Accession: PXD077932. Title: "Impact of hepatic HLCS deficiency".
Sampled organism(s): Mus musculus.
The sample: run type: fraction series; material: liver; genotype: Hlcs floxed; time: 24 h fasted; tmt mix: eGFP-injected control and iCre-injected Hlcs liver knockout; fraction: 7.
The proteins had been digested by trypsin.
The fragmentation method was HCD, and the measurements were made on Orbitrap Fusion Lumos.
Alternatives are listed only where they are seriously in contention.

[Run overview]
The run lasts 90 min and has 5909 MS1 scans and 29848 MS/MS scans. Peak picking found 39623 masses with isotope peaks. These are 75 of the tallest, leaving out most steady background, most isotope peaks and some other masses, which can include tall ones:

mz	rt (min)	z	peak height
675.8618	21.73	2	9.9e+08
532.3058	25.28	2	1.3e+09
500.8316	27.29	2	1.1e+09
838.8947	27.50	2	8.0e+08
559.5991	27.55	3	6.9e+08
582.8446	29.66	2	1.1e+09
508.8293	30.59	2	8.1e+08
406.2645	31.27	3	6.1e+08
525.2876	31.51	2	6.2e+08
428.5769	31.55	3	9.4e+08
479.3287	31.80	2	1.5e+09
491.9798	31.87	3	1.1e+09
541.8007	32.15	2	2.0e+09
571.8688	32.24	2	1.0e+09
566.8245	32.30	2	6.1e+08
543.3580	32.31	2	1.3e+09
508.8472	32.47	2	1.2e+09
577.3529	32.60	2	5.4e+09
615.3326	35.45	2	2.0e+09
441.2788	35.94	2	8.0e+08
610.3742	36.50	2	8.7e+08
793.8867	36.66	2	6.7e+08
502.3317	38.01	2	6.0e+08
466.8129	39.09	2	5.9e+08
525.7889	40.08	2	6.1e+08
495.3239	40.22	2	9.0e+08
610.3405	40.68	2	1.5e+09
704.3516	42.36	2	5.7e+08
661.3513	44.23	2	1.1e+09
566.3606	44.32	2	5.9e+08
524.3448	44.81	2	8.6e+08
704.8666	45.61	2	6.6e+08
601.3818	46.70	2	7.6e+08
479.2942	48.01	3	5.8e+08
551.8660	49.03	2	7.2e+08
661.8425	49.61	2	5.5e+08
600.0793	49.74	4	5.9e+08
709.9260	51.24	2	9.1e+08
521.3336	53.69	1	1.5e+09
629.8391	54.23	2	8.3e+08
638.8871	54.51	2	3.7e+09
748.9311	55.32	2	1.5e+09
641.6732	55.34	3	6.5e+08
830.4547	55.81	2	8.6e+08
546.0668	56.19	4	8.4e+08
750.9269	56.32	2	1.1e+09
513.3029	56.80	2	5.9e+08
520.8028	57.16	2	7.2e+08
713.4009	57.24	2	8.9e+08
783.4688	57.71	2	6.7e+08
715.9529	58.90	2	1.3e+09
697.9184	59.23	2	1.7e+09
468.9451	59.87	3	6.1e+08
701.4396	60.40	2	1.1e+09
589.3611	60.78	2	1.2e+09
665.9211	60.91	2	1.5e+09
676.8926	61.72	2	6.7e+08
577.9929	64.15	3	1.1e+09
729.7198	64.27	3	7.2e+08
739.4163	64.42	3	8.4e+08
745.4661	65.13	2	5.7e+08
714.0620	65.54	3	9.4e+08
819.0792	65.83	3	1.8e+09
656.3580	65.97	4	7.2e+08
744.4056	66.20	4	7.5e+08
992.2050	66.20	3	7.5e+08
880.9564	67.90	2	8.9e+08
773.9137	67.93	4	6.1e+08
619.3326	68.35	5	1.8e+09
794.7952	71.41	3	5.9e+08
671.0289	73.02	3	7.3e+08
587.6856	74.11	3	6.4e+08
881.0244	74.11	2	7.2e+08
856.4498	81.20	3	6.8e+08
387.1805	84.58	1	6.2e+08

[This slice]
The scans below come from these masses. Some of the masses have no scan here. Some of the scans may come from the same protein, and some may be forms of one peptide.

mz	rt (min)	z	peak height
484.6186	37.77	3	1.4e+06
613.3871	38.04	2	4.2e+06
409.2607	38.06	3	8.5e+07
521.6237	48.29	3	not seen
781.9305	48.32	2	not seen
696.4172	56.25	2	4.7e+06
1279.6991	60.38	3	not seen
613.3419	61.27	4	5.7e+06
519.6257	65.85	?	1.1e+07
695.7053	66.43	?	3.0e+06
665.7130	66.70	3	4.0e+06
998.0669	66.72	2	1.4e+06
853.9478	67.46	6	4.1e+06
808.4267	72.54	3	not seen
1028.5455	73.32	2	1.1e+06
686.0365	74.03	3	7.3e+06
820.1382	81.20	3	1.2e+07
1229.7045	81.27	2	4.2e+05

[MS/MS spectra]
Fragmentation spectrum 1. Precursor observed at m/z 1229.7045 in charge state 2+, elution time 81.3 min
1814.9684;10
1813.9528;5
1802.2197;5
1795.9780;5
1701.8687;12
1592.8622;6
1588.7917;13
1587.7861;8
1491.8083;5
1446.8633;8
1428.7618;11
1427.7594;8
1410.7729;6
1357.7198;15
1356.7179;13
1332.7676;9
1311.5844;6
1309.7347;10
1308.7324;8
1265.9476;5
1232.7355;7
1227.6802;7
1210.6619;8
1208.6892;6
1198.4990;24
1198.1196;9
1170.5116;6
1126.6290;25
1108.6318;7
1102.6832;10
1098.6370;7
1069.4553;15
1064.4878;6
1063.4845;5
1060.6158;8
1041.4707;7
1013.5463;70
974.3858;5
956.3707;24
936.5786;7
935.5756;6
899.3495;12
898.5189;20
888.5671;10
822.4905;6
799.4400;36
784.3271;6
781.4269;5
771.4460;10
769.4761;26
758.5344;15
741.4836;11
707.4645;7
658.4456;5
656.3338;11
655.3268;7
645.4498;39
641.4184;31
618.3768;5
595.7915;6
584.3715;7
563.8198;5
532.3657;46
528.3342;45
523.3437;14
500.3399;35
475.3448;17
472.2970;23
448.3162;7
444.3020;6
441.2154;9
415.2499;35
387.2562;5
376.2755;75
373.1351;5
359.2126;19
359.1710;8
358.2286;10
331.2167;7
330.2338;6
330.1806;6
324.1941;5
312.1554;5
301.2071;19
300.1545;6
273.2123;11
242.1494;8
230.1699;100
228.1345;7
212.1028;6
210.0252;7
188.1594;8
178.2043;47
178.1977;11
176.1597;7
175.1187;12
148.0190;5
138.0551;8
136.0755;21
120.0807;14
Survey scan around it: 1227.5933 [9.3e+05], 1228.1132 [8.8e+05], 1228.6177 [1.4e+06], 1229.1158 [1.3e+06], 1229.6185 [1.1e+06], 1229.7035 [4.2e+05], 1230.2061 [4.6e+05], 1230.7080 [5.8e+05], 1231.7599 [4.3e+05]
Suggested sequence: (+229.16)-AGGILQEDITEAC(+57.02)LILGVK(+229.16) (99%)
From: Alpha-aminoadipic semialdehyde synthase, mitochondrial (Aass, Q99K67)
Explained peaks: cleaved tag 230.1699; y1 376.2755; b8 1013.5463; y3 532.3657; b4 528.3342; y4 645.4498; a4 500.3399; b3 415.2499; b5 641.4184; b6 769.4761; b9 1126.6290; b7 898.5189; b1 301.2071; y2 475.3448; y5 758.5344; b11 isotope 1357.7198; b13 isotope 1588.7917; b11 1356.7179; b12 isotope 1428.7618; a1 273.2123; a6 741.4836; b15 isotope 1814.9684; b2 358.2286; y8 1102.6832; y10 1332.7676; b10-NH3 1210.6619; b12 1427.7594; b13 1587.7861; int. LQ 242.1494; b10 1227.6802; int. GGI 228.1345; a9 1098.6370; a2 330.2338; b15 1813.9528; a3 387.2562; int. QED 373.1351

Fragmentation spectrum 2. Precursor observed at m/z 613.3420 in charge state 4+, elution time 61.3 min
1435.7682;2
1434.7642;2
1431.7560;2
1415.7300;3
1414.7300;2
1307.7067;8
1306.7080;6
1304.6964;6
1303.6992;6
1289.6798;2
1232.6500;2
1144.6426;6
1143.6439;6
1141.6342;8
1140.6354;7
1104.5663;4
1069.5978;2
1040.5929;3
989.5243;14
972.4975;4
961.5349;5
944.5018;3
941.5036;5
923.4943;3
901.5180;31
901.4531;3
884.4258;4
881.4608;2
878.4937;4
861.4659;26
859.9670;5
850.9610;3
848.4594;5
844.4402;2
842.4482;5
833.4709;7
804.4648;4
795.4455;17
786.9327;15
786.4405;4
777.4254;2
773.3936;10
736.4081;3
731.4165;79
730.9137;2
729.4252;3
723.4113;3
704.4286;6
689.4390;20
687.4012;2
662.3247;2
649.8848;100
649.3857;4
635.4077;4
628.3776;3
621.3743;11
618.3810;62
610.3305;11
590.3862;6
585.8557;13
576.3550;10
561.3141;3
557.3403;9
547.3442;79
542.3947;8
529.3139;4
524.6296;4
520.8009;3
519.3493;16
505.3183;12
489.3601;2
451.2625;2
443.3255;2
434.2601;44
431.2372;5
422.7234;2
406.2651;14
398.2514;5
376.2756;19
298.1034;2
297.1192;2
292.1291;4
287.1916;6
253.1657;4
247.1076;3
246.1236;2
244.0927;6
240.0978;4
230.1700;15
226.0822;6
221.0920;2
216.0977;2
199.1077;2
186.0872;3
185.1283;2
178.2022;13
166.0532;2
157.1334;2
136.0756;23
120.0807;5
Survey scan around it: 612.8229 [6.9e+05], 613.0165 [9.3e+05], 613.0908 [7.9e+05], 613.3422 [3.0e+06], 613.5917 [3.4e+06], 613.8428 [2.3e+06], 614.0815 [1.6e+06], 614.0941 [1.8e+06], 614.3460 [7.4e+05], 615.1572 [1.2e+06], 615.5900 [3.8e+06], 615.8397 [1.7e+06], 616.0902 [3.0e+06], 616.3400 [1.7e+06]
Suggested sequence: (+229.16)-GFLANEQYGALRPDLAEK(+229.16) (99%)
From: 5'(3')-deoxyribonucleotidase, cytosolic type (Nt5c, Q9JM14)
Explained peaks: y10 2+ 649.8848; b3 547.3442; y11 2+ 731.4165; b4 618.3810; b2 434.2601; y6 901.5180; b6 861.4659; immonium Y 136.0756; y4 689.4390; y1 376.2756; y12 2+ 795.4455; a3 519.3493; cleaved tag 230.1700; y12-NH3 2+ 786.9327; a2 406.2651; b7 989.5243; y8 2+ 585.8557; y2 505.3183; y9 2+ 621.3743; y3 576.3550; a6 833.4709; a4 590.3862; int. NE 244.0927; b1 287.1916; int. NE-H2O 226.0822; immonium F 120.0807; int. GALR 398.2514; y13 2+ 859.9670; a7 961.5349; b7-NH3 972.4975; y2 2+ 253.1657; y5 804.4648; y7 2+ 529.3139; int. QY 292.1291; y7-NH3 2+ 520.8009; y13-H2O 2+ 850.9610; y7-NH3 1040.5929; int. AN 186.0872; int. YG 221.0920; y6 2+ 451.2625; b6-NH3 844.4402; b14 2+ 881.4608; int. LA-CO 157.1334; int. NE-CO 216.0977; int. LA 185.1283

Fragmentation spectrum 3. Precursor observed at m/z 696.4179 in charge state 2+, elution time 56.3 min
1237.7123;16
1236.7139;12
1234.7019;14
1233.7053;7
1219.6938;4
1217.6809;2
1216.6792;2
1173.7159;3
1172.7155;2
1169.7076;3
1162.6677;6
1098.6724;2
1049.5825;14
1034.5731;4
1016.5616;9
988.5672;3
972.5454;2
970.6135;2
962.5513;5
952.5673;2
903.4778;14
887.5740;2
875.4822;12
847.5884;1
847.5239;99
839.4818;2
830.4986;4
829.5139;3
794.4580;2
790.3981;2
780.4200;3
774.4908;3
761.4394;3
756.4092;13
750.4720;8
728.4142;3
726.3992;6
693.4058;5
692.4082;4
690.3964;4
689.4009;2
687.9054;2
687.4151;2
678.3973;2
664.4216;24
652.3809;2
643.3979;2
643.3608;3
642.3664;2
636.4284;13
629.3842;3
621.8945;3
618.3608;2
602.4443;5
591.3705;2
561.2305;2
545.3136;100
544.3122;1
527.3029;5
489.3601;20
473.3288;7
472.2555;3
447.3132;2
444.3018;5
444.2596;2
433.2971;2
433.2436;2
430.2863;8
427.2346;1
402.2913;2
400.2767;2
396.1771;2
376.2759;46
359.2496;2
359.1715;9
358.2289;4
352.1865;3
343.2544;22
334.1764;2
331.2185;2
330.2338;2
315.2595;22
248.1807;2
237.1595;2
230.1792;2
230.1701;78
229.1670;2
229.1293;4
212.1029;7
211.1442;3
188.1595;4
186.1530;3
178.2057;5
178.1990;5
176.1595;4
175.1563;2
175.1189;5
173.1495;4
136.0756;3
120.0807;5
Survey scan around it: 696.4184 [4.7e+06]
Suggested sequence: (+229.16)-ISDPNFIK(+229.16) (99%)
From: Phosphatidylinositol 4-kinase type 2-alpha (Pi4k2a, Q2TBE6)
Explained peaks: b3 545.3136; y5 847.5239; cleaved tag 230.1701; y1 376.2759; a1 315.2595; b1 343.2544; y2 489.3601; b6 903.4778; y7 1049.5825; b5 756.4092; y3 636.4284; a6 875.4822; int. PNF 359.1715; b7 1016.5616; y4 750.4720; b2 430.2863; int. PN 212.1029; immonium F 120.0807; y6 962.5513; b3-H2O 527.3029; y5-NH3 830.4986; a5 728.4142; a7 988.5672; int. PNFI 472.2555; precursor-NH3 2+ 687.9054; precursor-H2O 2+ 687.4151; a2 402.2913; y1-NH3 359.2496; b4 642.3664

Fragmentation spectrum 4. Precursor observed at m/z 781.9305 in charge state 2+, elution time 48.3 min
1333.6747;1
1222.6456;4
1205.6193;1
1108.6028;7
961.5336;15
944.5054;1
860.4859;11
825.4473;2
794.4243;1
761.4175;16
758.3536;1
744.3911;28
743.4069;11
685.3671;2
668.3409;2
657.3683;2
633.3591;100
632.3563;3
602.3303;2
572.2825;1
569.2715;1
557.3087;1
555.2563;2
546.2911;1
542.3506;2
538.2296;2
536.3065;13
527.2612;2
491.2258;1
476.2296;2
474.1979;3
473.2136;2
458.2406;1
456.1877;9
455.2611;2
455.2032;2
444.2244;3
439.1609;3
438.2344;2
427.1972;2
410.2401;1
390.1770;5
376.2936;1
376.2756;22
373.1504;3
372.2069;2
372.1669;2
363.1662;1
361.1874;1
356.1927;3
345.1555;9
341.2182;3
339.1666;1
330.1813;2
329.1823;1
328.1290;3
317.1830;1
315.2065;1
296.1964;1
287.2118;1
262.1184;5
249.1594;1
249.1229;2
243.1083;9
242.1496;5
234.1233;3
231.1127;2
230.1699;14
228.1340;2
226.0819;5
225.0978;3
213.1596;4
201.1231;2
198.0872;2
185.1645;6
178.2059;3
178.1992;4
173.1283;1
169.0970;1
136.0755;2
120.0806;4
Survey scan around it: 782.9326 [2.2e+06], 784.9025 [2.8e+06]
Suggested sequence: VLQNFTVQPC(+57.02)K(+229.16) (99%)
From: Cytochrome P450 3A13 (Cyp3a13, Q64464)
Explained peaks: y3 633.3591; y4-NH3 744.3911; y1 376.2756; y4 761.4175; y6 961.5336; cleaved tag 230.1699; y2 536.3065; y5 860.4859; y4-H2O 743.4069; int. NFT-H2O 345.1555; int. QN 243.1083; y7 1108.6028; a2 185.1645; int. LQ 242.1496; int. NF 262.1184; int. QNF 390.1770; y8 1222.6456; b2 213.1596; immonium F 120.0806; int. LQN 356.1927; b3 341.2182; int. NF-CO 234.1233; b4 455.2611; int. FT 249.1229; b5 602.3303; int. TV 201.1231; int. FT-H2O 231.1127; int. VQ 228.1340; b4-NH3 438.2344; b6-H2O 685.3671; y7-NH3 2+ 546.2911; y6-NH3 944.5054; int. TV-CO 173.1283; int. NFT 363.1662; y8-NH3 1205.6193; int. QNFT 491.2258; y9-NH3 1333.6747; int. TVQ 329.1823

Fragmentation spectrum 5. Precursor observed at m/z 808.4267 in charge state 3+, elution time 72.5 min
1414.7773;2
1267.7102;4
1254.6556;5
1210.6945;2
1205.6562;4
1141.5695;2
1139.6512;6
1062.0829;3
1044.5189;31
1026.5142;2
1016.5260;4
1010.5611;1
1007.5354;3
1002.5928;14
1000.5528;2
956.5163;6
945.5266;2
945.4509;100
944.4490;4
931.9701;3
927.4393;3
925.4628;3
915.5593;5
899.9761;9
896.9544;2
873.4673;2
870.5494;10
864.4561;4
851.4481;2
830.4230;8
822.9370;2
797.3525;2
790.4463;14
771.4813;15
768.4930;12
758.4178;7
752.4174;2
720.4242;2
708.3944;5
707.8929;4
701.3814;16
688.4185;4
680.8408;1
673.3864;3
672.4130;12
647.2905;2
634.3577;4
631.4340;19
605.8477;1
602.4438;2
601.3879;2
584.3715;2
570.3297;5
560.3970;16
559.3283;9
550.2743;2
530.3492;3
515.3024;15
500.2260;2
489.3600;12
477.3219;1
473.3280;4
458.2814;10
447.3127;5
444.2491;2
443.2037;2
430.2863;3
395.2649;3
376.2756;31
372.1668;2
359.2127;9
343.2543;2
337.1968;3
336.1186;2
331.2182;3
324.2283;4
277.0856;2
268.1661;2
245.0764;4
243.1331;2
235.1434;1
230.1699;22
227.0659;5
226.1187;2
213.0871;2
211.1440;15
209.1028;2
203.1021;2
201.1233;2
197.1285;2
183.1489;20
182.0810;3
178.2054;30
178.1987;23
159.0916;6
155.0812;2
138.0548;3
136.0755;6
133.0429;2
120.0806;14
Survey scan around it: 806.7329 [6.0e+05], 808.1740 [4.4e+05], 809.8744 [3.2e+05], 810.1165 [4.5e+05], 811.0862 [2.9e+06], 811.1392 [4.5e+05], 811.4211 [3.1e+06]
Suggested sequence: (+229.16)-TIDLVVYGDFN(+0.98)GFSAM(+15.99)AK(+229.16) (80%); (+229.16)-TIDLVVYGDFNGFSAM(+15.99)AK(+229.16) with an M+1 precursor (10%)
From: Alpha-aminoadipic semialdehyde synthase, mitochondrial (Aass, Q99K67)
Explained peaks, assuming the first: y1 376.2756; cleaved tag 230.1699; b5 771.4813; immonium F 120.0806; b4 672.4130; b6 870.5494; b3 559.3283; immonium Y 136.0755; y2 447.3127; y5-CH4SO 688.4185; b9 1205.6562; b1 331.2182; y2-NH3 430.2863; y3-CH4SO 530.3492; y8-CH4SO 1007.5354; y4-CH4SO 601.3879; y5 752.4174

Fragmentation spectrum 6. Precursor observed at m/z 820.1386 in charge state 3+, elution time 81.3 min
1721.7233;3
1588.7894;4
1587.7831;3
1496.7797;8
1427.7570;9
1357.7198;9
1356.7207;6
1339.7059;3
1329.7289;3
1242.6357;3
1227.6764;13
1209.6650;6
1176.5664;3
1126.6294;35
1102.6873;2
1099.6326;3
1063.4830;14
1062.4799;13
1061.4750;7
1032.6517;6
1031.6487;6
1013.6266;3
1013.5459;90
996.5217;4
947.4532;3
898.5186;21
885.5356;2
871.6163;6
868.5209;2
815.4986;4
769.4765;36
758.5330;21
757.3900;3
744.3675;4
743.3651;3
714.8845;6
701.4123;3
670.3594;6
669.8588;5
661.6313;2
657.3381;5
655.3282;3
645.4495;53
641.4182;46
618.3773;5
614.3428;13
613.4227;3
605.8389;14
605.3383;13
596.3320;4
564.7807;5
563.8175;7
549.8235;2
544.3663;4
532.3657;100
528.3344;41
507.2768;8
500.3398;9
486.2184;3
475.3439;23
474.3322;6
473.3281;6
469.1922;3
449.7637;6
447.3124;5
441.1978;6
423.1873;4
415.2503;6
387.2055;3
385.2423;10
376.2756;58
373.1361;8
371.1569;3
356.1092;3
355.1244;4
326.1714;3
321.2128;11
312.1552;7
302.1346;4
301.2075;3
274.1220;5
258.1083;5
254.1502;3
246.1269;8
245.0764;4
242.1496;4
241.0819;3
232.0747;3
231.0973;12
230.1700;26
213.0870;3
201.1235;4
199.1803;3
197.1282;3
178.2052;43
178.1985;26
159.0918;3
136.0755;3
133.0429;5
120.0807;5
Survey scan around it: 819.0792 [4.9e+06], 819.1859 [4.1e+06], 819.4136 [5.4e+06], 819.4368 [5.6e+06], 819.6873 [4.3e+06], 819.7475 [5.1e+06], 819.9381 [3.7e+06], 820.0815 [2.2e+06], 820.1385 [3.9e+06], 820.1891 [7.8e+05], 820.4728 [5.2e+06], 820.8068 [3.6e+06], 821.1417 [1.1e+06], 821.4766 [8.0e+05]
The same neutral mass as scan 1, in a different charge state and at about the same time. The peaks in common include scan 1's b12, b13, y1, y2, y3, y4, y5 and y8.
Suggested sequence: (+229.16)-AGGILQEDITEAC(+57.02)LILGVK(+229.16) (99%)
From: Alpha-aminoadipic semialdehyde synthase, mitochondrial (Aass, Q99K67)
Explained peaks: y3 532.3657; b8 1013.5459; y1 376.2756; y4 645.4495; b5 641.4182; b4 528.3344; b6 769.4765; b9 1126.6294; cleaved tag 230.1700; y2 475.3439; b7 898.5186; y5 758.5330; b10 1227.6764; int. TE 231.0973; b11 isotope 1357.7198; b12 1427.7570; a4 500.3398; int. QED 373.1361; int. C(+57.02)L-CO 246.1269; b3 415.2503; b10-H2O 1209.6650; y6 871.6163; b11 1356.7207; y7 isotope 1032.6517; y7 1031.6487; immonium C(cam) 133.0429; int. QE 258.1083; int. C(+57.02)L 274.1220; int. ED 245.0764; b13 isotope 1588.7894; int. QED-H2O 355.1244; int. LQ 242.1496; int. TEA 302.1346; b8-NH3 996.5217; b1 301.2075; int. TE-H2O 213.0870; int. AC(+57.02) 232.0747; b13 1587.7831; a5 613.4227; int. C(+57.02)LI 387.2055; int. LQED 486.2184; b11-NH3 1339.7059; y8 1102.6873

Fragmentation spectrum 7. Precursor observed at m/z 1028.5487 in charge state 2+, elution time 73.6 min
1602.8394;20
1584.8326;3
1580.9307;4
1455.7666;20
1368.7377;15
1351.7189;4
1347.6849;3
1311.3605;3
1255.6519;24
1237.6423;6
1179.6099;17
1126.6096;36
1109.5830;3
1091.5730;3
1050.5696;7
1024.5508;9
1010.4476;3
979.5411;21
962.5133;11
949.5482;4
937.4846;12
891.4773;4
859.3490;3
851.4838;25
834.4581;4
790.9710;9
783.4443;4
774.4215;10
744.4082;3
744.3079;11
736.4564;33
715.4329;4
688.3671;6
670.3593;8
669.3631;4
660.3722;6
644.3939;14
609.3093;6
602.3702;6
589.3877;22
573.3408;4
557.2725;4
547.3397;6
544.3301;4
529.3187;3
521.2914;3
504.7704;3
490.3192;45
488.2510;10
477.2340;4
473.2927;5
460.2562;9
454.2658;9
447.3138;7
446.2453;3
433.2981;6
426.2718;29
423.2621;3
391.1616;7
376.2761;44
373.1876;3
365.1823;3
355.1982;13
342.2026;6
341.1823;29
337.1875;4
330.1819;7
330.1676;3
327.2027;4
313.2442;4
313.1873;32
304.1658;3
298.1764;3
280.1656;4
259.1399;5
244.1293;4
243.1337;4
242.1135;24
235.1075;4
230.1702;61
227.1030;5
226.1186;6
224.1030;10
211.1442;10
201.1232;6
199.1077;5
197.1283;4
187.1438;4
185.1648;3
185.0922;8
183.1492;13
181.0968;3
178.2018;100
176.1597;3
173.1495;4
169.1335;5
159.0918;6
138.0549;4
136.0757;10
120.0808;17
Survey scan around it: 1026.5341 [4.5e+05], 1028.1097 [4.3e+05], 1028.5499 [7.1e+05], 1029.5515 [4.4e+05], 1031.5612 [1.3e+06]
Suggested sequence: LPSGVFSLEFQDFVNK(+229.16) (99%)
From: Dual specificity mitogen-activated protein kinase kinase 1 (Map2k1, P31938)
Explained peaks: cleaved tag 230.1702; y2 490.3192; y1 376.2761; y7 1126.6096; y4 736.4564; a5 426.2718; int. PSGV 341.1823; y5 851.4838; int. PSG 242.1135; y8 1255.6519; y3 589.3877; y6 979.5411; y10 1455.7666; y11 1602.8394; immonium F 120.0808; y9 1368.7377; b4 355.1982; a2 183.1492; y6-NH3 962.5133; b2 211.1442; int. PSG-H2O 224.1030; int. PSGVF 488.2510; b5 454.2658; int. PS 185.0922; b7-H2O 670.3593; int. FQD 391.1616; int. SL 201.1232; y8-H2O 1237.6423; int. SGV-H2O 226.1186; a7 660.3722; b7 688.3671; y2-NH3 473.2927; y5-NH3 834.4581; b8-H2O 783.4443; int. FSLE 477.2340; int. LE 243.1337; a4 327.2027; int. SGV 244.1293; b4-H2O 337.1875; b3-H2O 280.1656; int. FS 235.1075; y9-NH3 1351.7189; b3 298.1764; y7-NH3 1109.5830; y11-H2O 1584.8326; int. GVF 304.1658; int. SLE 330.1676

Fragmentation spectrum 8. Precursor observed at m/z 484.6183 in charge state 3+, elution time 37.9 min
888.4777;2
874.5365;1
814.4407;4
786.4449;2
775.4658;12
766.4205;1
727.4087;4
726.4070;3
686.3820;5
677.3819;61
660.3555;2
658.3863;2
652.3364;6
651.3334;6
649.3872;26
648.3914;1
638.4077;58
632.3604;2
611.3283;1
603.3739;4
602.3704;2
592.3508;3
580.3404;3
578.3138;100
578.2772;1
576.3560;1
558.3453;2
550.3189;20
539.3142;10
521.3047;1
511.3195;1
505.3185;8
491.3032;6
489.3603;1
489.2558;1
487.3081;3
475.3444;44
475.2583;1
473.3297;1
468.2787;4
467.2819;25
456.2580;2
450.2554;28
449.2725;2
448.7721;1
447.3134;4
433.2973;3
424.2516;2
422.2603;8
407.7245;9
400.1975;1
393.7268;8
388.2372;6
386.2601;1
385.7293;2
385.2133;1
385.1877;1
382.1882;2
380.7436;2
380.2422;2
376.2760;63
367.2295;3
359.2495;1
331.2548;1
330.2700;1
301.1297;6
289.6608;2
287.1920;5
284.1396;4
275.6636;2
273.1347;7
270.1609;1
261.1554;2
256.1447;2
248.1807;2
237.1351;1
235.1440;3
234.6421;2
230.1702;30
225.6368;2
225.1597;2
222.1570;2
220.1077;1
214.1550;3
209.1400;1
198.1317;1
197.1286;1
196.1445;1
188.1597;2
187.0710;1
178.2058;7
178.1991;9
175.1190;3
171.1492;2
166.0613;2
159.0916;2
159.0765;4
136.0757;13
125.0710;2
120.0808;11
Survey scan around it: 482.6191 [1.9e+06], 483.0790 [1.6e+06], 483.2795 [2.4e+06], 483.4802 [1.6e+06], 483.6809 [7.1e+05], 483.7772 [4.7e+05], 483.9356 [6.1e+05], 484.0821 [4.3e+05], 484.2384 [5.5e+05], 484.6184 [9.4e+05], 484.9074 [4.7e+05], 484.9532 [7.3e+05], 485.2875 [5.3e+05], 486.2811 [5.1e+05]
Suggested sequence: (+229.16)-GYQVHYVK(+229.16) (99%)
From: Receptor-type tyrosine-protein phosphatase delta (Ptprd, Q64487)
Explained peaks: b3 578.3138; y1 376.2760; b4 677.3819; y3 638.4077; y2 475.3444; cleaved tag 230.1702; b2 450.2554; a4 649.3872; a3 550.3189; immonium Y 136.0757; y4 775.4658; b5 2+ 407.7245; a2 422.2603; int. HY-CO 273.1347; y4 2+ 388.2372; int. HY 301.1297; b1 287.1920; b5 814.4407; b4-NH3 660.3555; a5 786.4449; int. VH 237.1351; int. VHY 400.1975; y5 874.5365; y1-NH3 359.2495; int. VH-CO 209.1400; b6 2+ 489.2558

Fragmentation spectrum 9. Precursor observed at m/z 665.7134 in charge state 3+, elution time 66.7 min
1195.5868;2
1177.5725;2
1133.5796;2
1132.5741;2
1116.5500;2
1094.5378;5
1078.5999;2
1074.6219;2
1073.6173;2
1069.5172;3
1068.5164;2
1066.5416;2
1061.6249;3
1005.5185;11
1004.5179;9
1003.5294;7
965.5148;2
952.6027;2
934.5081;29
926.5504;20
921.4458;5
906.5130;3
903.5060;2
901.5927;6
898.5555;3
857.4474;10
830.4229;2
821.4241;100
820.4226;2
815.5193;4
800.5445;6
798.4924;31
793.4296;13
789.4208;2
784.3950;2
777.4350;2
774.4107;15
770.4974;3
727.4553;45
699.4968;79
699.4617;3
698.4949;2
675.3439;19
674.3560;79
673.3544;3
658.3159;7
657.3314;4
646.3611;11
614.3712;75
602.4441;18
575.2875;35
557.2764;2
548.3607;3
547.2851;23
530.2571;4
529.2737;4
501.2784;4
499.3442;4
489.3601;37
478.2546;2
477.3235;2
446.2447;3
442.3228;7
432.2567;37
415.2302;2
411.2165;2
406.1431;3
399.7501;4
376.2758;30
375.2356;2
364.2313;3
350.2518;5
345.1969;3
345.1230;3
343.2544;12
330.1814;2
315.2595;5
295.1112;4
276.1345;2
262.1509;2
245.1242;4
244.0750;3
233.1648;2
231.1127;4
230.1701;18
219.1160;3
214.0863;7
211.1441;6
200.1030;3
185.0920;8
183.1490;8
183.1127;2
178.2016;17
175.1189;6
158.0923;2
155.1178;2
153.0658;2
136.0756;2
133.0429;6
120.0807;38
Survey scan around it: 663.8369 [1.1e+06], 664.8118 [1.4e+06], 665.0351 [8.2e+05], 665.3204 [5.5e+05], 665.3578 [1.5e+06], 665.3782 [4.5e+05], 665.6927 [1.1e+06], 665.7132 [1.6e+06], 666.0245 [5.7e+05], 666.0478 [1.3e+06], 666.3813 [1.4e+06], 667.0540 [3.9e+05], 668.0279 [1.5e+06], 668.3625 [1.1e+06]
Suggested sequence: (+229.16)-DTEVFIC(+57.02)TTPLLK(+229.16) (99%)
From: 5'(3')-deoxyribonucleotidase, cytosolic type (Nt5c, Q9JM14)
Explained peaks: b5 821.4241; y4 699.4968; b4 674.3560; immonium F 120.0807; y2 489.3601; b3 575.2875; y1 376.2758; b6 934.5081; y3 602.4441; cleaved tag 230.1701; a5 793.4296; a4 646.3611; int. PL-CO 183.1490; immonium C(cam) 133.0429; y6 901.5927; y5 800.5445; int. PL 211.1441; b7 1094.5378; y4 2+ 350.2518; a6 906.5130; b1 345.1969; b2 446.2447; y7 1061.6249; b8-H2O 1177.5725; a7 1066.5416; b3-H2O 557.2764; b8 1195.5868

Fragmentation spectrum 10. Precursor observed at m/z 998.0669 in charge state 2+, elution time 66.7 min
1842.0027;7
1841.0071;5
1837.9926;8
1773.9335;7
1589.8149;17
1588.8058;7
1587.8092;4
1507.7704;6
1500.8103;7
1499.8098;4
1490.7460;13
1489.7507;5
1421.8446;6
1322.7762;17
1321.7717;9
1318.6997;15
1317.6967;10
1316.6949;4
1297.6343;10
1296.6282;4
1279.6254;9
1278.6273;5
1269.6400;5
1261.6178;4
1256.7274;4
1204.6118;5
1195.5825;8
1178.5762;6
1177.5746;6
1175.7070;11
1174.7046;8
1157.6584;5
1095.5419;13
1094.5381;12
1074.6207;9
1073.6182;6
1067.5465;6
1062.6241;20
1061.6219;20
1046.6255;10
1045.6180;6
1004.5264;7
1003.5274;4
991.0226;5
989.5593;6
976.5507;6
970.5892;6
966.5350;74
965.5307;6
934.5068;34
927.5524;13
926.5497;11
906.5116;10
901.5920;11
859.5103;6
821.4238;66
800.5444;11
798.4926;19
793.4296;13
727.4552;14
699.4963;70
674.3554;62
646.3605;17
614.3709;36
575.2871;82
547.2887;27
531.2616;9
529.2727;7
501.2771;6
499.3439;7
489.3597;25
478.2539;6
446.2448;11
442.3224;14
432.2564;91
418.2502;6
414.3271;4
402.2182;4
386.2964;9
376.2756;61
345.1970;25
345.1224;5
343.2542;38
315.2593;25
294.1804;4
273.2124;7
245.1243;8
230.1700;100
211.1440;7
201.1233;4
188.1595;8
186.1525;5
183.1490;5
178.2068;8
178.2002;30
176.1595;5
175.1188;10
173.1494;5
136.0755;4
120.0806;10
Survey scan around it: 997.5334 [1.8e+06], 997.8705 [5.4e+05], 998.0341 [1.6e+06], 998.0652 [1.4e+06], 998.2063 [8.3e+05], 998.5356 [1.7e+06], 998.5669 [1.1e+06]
The same neutral mass as scan 9, at another charge and at about the same time. The peaks in common include that scan's b7, b8, y1, y2, y4, y5, y6 and y7.
Suggested sequence: (+229.16)-DTEVFIC(+57.02)TTPLLK(+229.16) (99%)
From: 5'(3')-deoxyribonucleotidase, cytosolic type (Nt5c, Q9JM14)
Explained peaks: cleaved tag 230.1700; b3 575.2871; y4 699.4963; b5 821.4238; b4 674.3554; y1 376.2756; b6 934.5068; a3 547.2887; y2 489.3597; b1 345.1970; y7 isotope 1062.6241; y7 1061.6219; a4 646.3605; b7 isotope 1095.5419; a5 793.4296; b7 1094.5381; y5 800.5444; y8 isotope 1175.7070; b2 446.2448; y6 901.5920; immonium F 120.0806; a6 906.5116; y9 1321.7717; b8 1195.5825; y8 1174.7046; precursor-NH3 2+ 989.5593; a2 418.2502; b8-H2O isotope 1178.5762; b8-H2O 1177.5746; b9-H2O 1278.6273; b9 1296.6282

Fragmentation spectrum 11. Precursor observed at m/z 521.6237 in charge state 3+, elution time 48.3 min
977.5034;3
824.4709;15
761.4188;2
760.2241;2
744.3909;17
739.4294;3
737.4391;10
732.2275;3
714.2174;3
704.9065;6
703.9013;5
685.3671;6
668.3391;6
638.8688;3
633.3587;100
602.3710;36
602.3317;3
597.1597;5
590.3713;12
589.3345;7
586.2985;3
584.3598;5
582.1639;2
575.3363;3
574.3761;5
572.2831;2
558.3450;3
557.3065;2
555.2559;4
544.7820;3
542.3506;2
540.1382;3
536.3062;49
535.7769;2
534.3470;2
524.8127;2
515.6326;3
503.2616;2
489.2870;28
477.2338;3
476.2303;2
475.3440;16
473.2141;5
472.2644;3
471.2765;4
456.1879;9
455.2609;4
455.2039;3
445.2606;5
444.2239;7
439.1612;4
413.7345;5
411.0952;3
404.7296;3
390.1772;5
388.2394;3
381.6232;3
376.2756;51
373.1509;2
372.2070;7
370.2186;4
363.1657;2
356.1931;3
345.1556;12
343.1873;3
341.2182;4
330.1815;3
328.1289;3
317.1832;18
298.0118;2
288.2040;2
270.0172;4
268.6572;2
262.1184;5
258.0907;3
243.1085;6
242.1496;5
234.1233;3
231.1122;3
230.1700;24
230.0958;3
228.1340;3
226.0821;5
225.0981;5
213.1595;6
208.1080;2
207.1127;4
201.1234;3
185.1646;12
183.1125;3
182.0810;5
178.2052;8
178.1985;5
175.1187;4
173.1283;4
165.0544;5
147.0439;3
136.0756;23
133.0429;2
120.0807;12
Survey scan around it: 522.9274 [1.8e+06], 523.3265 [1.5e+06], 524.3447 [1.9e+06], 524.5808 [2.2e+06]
Same neutral mass as scan 4, at another charge and at about the same time. Recurring here: that scan's b2, b3, b4, b5, y1, y2, y3 and y4.
Suggested sequence: VLQNFTVQPC(+57.02)K(+229.16) (99%)
From: Cytochrome P450 3A13 (Cyp3a13, Q64464)
Explained peaks: y3 633.3587; y1 376.2756; y2 536.3062; cleaved tag 230.1700; y3 2+ 317.1832; y4-NH3 744.3909; a2 185.1646; int. NFT-H2O 345.1556; immonium F 120.0807; b6-H2O 685.3671; b2 213.1595; int. QNF 390.1772; b3 341.2182; b4 455.2609; b5 602.3317; y6-H2O 2+ 472.2644; int. LQN 356.1931; y4 761.4188; y2 2+ 268.6572; immonium C(cam) 133.0429; int. LQNF 503.2616; int. NFT 363.1657

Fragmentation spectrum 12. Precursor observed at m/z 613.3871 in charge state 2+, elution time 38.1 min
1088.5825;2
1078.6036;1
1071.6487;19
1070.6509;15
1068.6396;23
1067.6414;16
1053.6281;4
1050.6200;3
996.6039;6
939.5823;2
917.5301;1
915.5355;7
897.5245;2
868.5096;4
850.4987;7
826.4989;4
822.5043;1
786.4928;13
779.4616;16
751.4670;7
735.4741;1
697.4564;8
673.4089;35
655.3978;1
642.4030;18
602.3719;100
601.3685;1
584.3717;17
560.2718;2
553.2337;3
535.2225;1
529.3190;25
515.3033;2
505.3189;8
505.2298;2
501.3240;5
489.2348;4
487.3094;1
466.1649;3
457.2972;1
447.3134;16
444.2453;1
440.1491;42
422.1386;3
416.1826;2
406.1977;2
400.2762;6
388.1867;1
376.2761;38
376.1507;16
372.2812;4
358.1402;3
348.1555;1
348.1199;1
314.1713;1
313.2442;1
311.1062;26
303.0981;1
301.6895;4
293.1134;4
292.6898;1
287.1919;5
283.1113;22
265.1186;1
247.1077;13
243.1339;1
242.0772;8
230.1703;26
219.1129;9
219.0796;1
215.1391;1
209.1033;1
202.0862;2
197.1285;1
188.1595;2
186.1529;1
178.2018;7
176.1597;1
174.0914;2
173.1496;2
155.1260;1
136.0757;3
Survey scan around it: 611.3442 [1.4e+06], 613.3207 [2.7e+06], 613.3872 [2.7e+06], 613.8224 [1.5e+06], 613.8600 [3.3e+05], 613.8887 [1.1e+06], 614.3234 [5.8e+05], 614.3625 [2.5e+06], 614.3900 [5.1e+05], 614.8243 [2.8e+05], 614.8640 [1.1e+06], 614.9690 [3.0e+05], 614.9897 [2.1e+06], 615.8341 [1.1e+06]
Suggested sequence: (+229.16)-GLELHAK(+229.16) (99%)
From: Electron transfer flavoprotein-ubiquinone oxidoreductase, mitochondrial (Etfdh, Q921G7)
Explained peaks: y1 376.2761; cleaved tag 230.1703; b3 529.3190; b4 642.4030; y3 584.3717; b5 779.4616; y2 447.3134; y4 697.4564; a5 751.4670; b6 850.4987; b2 400.2762; b1 287.1919; a3 501.3240; y5 826.4989; a2 372.2812; y6 939.5823; a6 822.5043

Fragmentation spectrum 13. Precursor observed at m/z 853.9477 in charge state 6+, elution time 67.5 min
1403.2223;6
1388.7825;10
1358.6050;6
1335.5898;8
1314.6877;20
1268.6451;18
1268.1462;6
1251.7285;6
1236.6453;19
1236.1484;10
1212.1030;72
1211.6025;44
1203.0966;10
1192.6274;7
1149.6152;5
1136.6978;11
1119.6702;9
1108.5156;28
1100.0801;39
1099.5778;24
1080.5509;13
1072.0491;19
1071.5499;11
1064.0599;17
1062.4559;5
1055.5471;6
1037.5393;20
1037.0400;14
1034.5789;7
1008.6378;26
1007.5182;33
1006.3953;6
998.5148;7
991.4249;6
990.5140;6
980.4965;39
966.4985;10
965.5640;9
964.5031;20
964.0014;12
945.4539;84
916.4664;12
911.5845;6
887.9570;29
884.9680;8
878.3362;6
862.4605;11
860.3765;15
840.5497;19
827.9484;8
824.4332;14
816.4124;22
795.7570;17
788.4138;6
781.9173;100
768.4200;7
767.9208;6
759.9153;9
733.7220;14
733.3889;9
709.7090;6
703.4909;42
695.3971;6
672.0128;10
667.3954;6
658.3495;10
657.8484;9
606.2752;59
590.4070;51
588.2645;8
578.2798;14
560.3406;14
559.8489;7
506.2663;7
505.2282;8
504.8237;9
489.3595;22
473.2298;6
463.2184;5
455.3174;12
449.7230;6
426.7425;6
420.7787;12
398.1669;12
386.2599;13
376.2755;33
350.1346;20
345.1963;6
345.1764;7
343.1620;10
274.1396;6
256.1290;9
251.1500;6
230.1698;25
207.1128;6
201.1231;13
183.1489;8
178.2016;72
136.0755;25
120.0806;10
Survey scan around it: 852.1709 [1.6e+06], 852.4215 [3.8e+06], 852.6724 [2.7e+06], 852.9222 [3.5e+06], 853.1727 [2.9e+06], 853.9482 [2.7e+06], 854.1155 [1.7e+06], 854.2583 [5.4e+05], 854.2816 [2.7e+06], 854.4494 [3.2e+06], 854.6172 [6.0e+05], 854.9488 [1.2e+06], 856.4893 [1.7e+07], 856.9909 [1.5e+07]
Suggested sequence: (+229.16)-DC(+57.02)TPIEYPK(+229.16)PDGQISFDLLSSVALSGTNHEHDQPAHLTLK(+229.16) (99%)
From: Electron transfer flavoprotein-ubiquinone oxidoreductase, mitochondrial (Etfdh, Q921G7)
Explained peaks: b9 2+ 781.9173; b6 945.4539; b17 2+ isotope 1212.1030; b3 606.2752; y3 590.4070; b17 2+ 1211.6025; y4 703.4909; y18 2+ isotope 1100.0801; b13 2+ 980.4965; y16 2+ 1007.5182; y1 376.2755; b11 2+ 887.9570; b7 1108.5156; y7 1008.6378; immonium Y 136.0755; cleaved tag 230.1698; y18 2+ 1099.5778; b5 816.4124; y2 489.3595; y15 2+ isotope 964.5031; b14 2+ isotope 1037.5393; int. SFD 350.1346; y21 2+ isotope 1236.6453; y5 840.5497; b15-NH3 2+ 1072.0491; y17 2+ 1064.0599; b14 2+ 1037.0400; y8-NH3 2+ 560.3406; y18 3+ isotope 733.7220; y21 3+ 824.4332; a3 578.2798; int. IS 201.1231; b15 2+ 1080.5509; y5 2+ 420.7787; y15 2+ 964.0014; b12 2+ 916.4664; int. PDGQ 398.1669; int. PK(+229.16) 455.3174; y8 1136.6978; b15-H2O 2+ 1071.5499; immonium F 120.0806; y16 3+ 672.0128; y10 1388.7825; b17-NH3 2+ 1203.0966; y21 2+ 1236.1484; int. SSV-H2O 256.1290; y7 2+ 504.8237; y18 3+ 733.3889; y8-NH3 1119.6702; y12 2+ 827.9484; b2 505.2282; y13 2+ 884.9680; b3-H2O 588.2645; y16-H2O 2+ 998.5148; y8-H2O 2+ 559.8489; int. SSVA 345.1764; y20 2+ 1192.6274; a5 788.4138; y17 3+ 709.7090; y9 1251.7285; int. SSV 274.1396; b1 345.1963; y17-NH3 2+ 1055.5471; int. HL 251.1500; int. PK(+229.16)PD 667.3954; y6 911.5845; b18 2+ 1268.1462; int. ISFD 463.2184

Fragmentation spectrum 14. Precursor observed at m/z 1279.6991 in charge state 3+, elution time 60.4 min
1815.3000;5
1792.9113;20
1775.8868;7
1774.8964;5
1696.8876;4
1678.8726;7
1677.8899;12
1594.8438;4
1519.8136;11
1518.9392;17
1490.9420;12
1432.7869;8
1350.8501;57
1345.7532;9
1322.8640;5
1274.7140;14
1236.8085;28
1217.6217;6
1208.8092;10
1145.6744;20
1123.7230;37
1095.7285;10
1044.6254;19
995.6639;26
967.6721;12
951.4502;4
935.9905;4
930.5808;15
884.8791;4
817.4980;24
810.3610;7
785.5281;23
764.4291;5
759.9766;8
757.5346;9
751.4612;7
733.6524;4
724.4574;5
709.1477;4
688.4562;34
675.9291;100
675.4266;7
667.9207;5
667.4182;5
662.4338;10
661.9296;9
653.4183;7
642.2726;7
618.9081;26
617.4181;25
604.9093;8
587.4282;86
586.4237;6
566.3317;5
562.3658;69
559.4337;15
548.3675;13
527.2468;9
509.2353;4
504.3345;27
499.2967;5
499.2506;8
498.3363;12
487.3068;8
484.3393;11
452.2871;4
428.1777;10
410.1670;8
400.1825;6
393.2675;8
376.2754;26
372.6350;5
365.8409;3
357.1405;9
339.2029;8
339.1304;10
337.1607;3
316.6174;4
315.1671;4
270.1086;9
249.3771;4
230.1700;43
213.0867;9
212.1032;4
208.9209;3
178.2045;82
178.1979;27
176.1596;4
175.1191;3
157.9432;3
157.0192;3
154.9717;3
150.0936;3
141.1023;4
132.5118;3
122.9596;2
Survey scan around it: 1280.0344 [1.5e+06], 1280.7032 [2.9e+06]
Suggested sequence: (+229.16)-K(+229.16)PTPIQLNPAPDGSAVN(+0.98)GTSSAETNLEALQK(+229.16) (90%)
From: Dual specificity mitogen-activated protein kinase kinase 1 (Map2k1, P31938)
Explained peaks: b8 2+ 675.9291; b1 587.4282; b6 2+ 562.3658; b8 1350.8501; cleaved tag 230.1700; b6 1123.7230; y4 688.4562; b7 1236.8085; y2 504.3345; y1 376.2754; b5 995.6639; b7 2+ 618.9081; y3 617.4181; y5 817.4980; b3 785.5281; y8 1145.6744; y15 1792.9113; y7 1044.6254; b10 1518.9392; y6 930.5808; a1 559.4337; y9 1274.7140; a5 967.6721; y14 1677.8899; a10 1490.9420; b5 2+ 498.3363; y12 1519.8136; a6 1095.7285; a7 1208.8092; int. PDGSA 428.1777; int. PD 213.0867; int. PDGSAV 527.2468; int. PDGS 357.1405; a3 757.5346; int. PDG 270.1086; y10 1345.7532; b10 2+ 759.9766; y11 1432.7869; int. PIQ 339.2029; b3 2+ 393.2675; y2-NH3 487.3068; b10-NH3 2+ 751.4612; y15-NH3 1775.8868; a8 1322.8640; int. PIQLN 566.3317; b8-NH3 2+ isotope 667.9207; y15-H2O 1774.8964; b8-NH3 2+ 667.4182; b9 2+ 724.4574; int. GSAV 315.1671; int. PIQL 452.2871; int. NP 212.1032

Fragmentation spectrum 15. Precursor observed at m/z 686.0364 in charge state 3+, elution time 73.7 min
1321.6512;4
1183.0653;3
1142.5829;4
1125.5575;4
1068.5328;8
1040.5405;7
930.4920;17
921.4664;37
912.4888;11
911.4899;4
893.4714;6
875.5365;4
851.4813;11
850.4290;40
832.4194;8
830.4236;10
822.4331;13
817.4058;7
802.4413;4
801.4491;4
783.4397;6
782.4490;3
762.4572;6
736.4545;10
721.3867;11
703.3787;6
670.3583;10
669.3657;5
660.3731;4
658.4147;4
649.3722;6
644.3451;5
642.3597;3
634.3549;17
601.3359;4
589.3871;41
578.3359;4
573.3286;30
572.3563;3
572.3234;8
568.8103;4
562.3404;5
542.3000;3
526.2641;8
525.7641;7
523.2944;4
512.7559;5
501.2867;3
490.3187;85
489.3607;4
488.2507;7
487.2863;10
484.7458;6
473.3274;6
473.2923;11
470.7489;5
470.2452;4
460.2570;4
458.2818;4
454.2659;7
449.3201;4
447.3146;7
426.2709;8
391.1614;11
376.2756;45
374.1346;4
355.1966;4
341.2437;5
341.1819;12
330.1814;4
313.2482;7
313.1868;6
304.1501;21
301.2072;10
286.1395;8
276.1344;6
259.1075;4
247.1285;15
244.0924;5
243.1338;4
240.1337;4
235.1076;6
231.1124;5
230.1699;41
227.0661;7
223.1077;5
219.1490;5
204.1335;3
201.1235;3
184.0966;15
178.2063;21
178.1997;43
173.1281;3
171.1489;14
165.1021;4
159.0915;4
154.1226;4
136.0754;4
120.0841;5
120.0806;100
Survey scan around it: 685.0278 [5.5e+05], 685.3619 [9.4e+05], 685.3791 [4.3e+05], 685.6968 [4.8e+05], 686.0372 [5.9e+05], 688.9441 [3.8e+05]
The same neutral mass as scan 7, at another charge and at about the same time. Recurring here: scan 7's b4, b5, y1, y2, y3, y4 and y5.
Suggested sequence: LPSGVFSLEFQDFVNK(+229.16) (99%)
From: Dual specificity mitogen-activated protein kinase kinase 1 (Map2k1, P31938)
Explained peaks: immonium F 120.0806; y2 490.3187; y1 376.2756; y3 589.3871; cleaved tag 230.1699; b9 930.4920; int. PSGV 341.1819; y2-NH3 473.2923; y5 851.4813; b9-H2O 912.4888; int. FQD 391.1614; b7-H2O 670.3583; y4 736.4545; a5 426.2709; b5 454.2659; int. PSGVF 488.2507; b8-H2O 783.4397; b8 801.4491; b4 355.1966; b6 601.3359; y3-NH3 572.3563

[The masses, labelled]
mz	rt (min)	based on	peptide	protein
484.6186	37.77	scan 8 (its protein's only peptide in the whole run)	(+229.16)-GYQVHYVK(+229.16)	Ptprd (rests on one peptide)
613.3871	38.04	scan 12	(+229.16)-GLELHAK(+229.16)	Etfdh
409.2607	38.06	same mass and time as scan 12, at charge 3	(+229.16)-GLELHAK(+229.16)	Etfdh
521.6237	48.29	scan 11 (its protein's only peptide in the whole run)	VLQNFTVQPC(+57.02)K(+229.16)	Cyp3a13 (rests on one peptide)
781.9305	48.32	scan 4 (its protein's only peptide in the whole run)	VLQNFTVQPC(+57.02)K(+229.16)	Cyp3a13 (rests on one peptide)
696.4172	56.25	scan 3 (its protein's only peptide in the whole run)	(+229.16)-ISDPNFIK(+229.16)	Pi4k2a (rests on one peptide)
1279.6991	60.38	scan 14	(+229.16)-K(+229.16)PTPIQLNPAPDGSAVN(+0.98)GTSSAETNLEALQK(+229.16)	Map2k1
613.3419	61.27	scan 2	(+229.16)-GFLANEQYGALRPDLAEK(+229.16)	Nt5c
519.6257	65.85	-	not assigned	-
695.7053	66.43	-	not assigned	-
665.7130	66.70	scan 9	(+229.16)-DTEVFIC(+57.02)TTPLLK(+229.16)	Nt5c
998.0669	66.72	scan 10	(+229.16)-DTEVFIC(+57.02)TTPLLK(+229.16)	Nt5c
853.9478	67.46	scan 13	(+229.16)-DC(+57.02)TPIEYPK(+229.16)PDGQISFDLLSSVALSGTNHEHDQPAHLTLK(+229.16)	Etfdh
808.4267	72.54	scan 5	(+229.16)-TIDLVVYGDFN(+0.98)GFSAM(+15.99)AK(+229.16) (uncertain)	Aass
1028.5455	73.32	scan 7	LPSGVFSLEFQDFVNK(+229.16)	Map2k1
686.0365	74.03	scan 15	LPSGVFSLEFQDFVNK(+229.16)	Map2k1
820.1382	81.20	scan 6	(+229.16)-AGGILQEDITEAC(+57.02)LILGVK(+229.16)	Aass
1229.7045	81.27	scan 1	(+229.16)-AGGILQEDITEAC(+57.02)LILGVK(+229.16)	Aass

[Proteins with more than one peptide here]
- Scans 1, 5 and 6: 2 peptides of Alpha-aminoadipic semialdehyde synthase, mitochondrial (Aass, Q99K67). These scans cover residues 75-93 and 855-872 of its 926 residues.
- Scans 2, 9 and 10: 2 peptides of 5'(3')-deoxyribonucleotidase, cytosolic type (Nt5c, Q9JM14). These scans cover residues 45-62 and 94-106 of its 200 residues.
- Scans 7, 14 and 15: 2 peptides of Dual specificity mitogen-activated protein kinase kinase 1 (Map2k1, P31938). These scans cover residues 5-35 and 325-340 of its 393 residues.
- Scans 12 and 13: 2 peptides of Electron transfer flavoprotein-ubiquinone oxidoreductase, mitochondrial (Etfdh, Q921G7). These scans cover residues 233-239 and 500-539 of its 616 residues.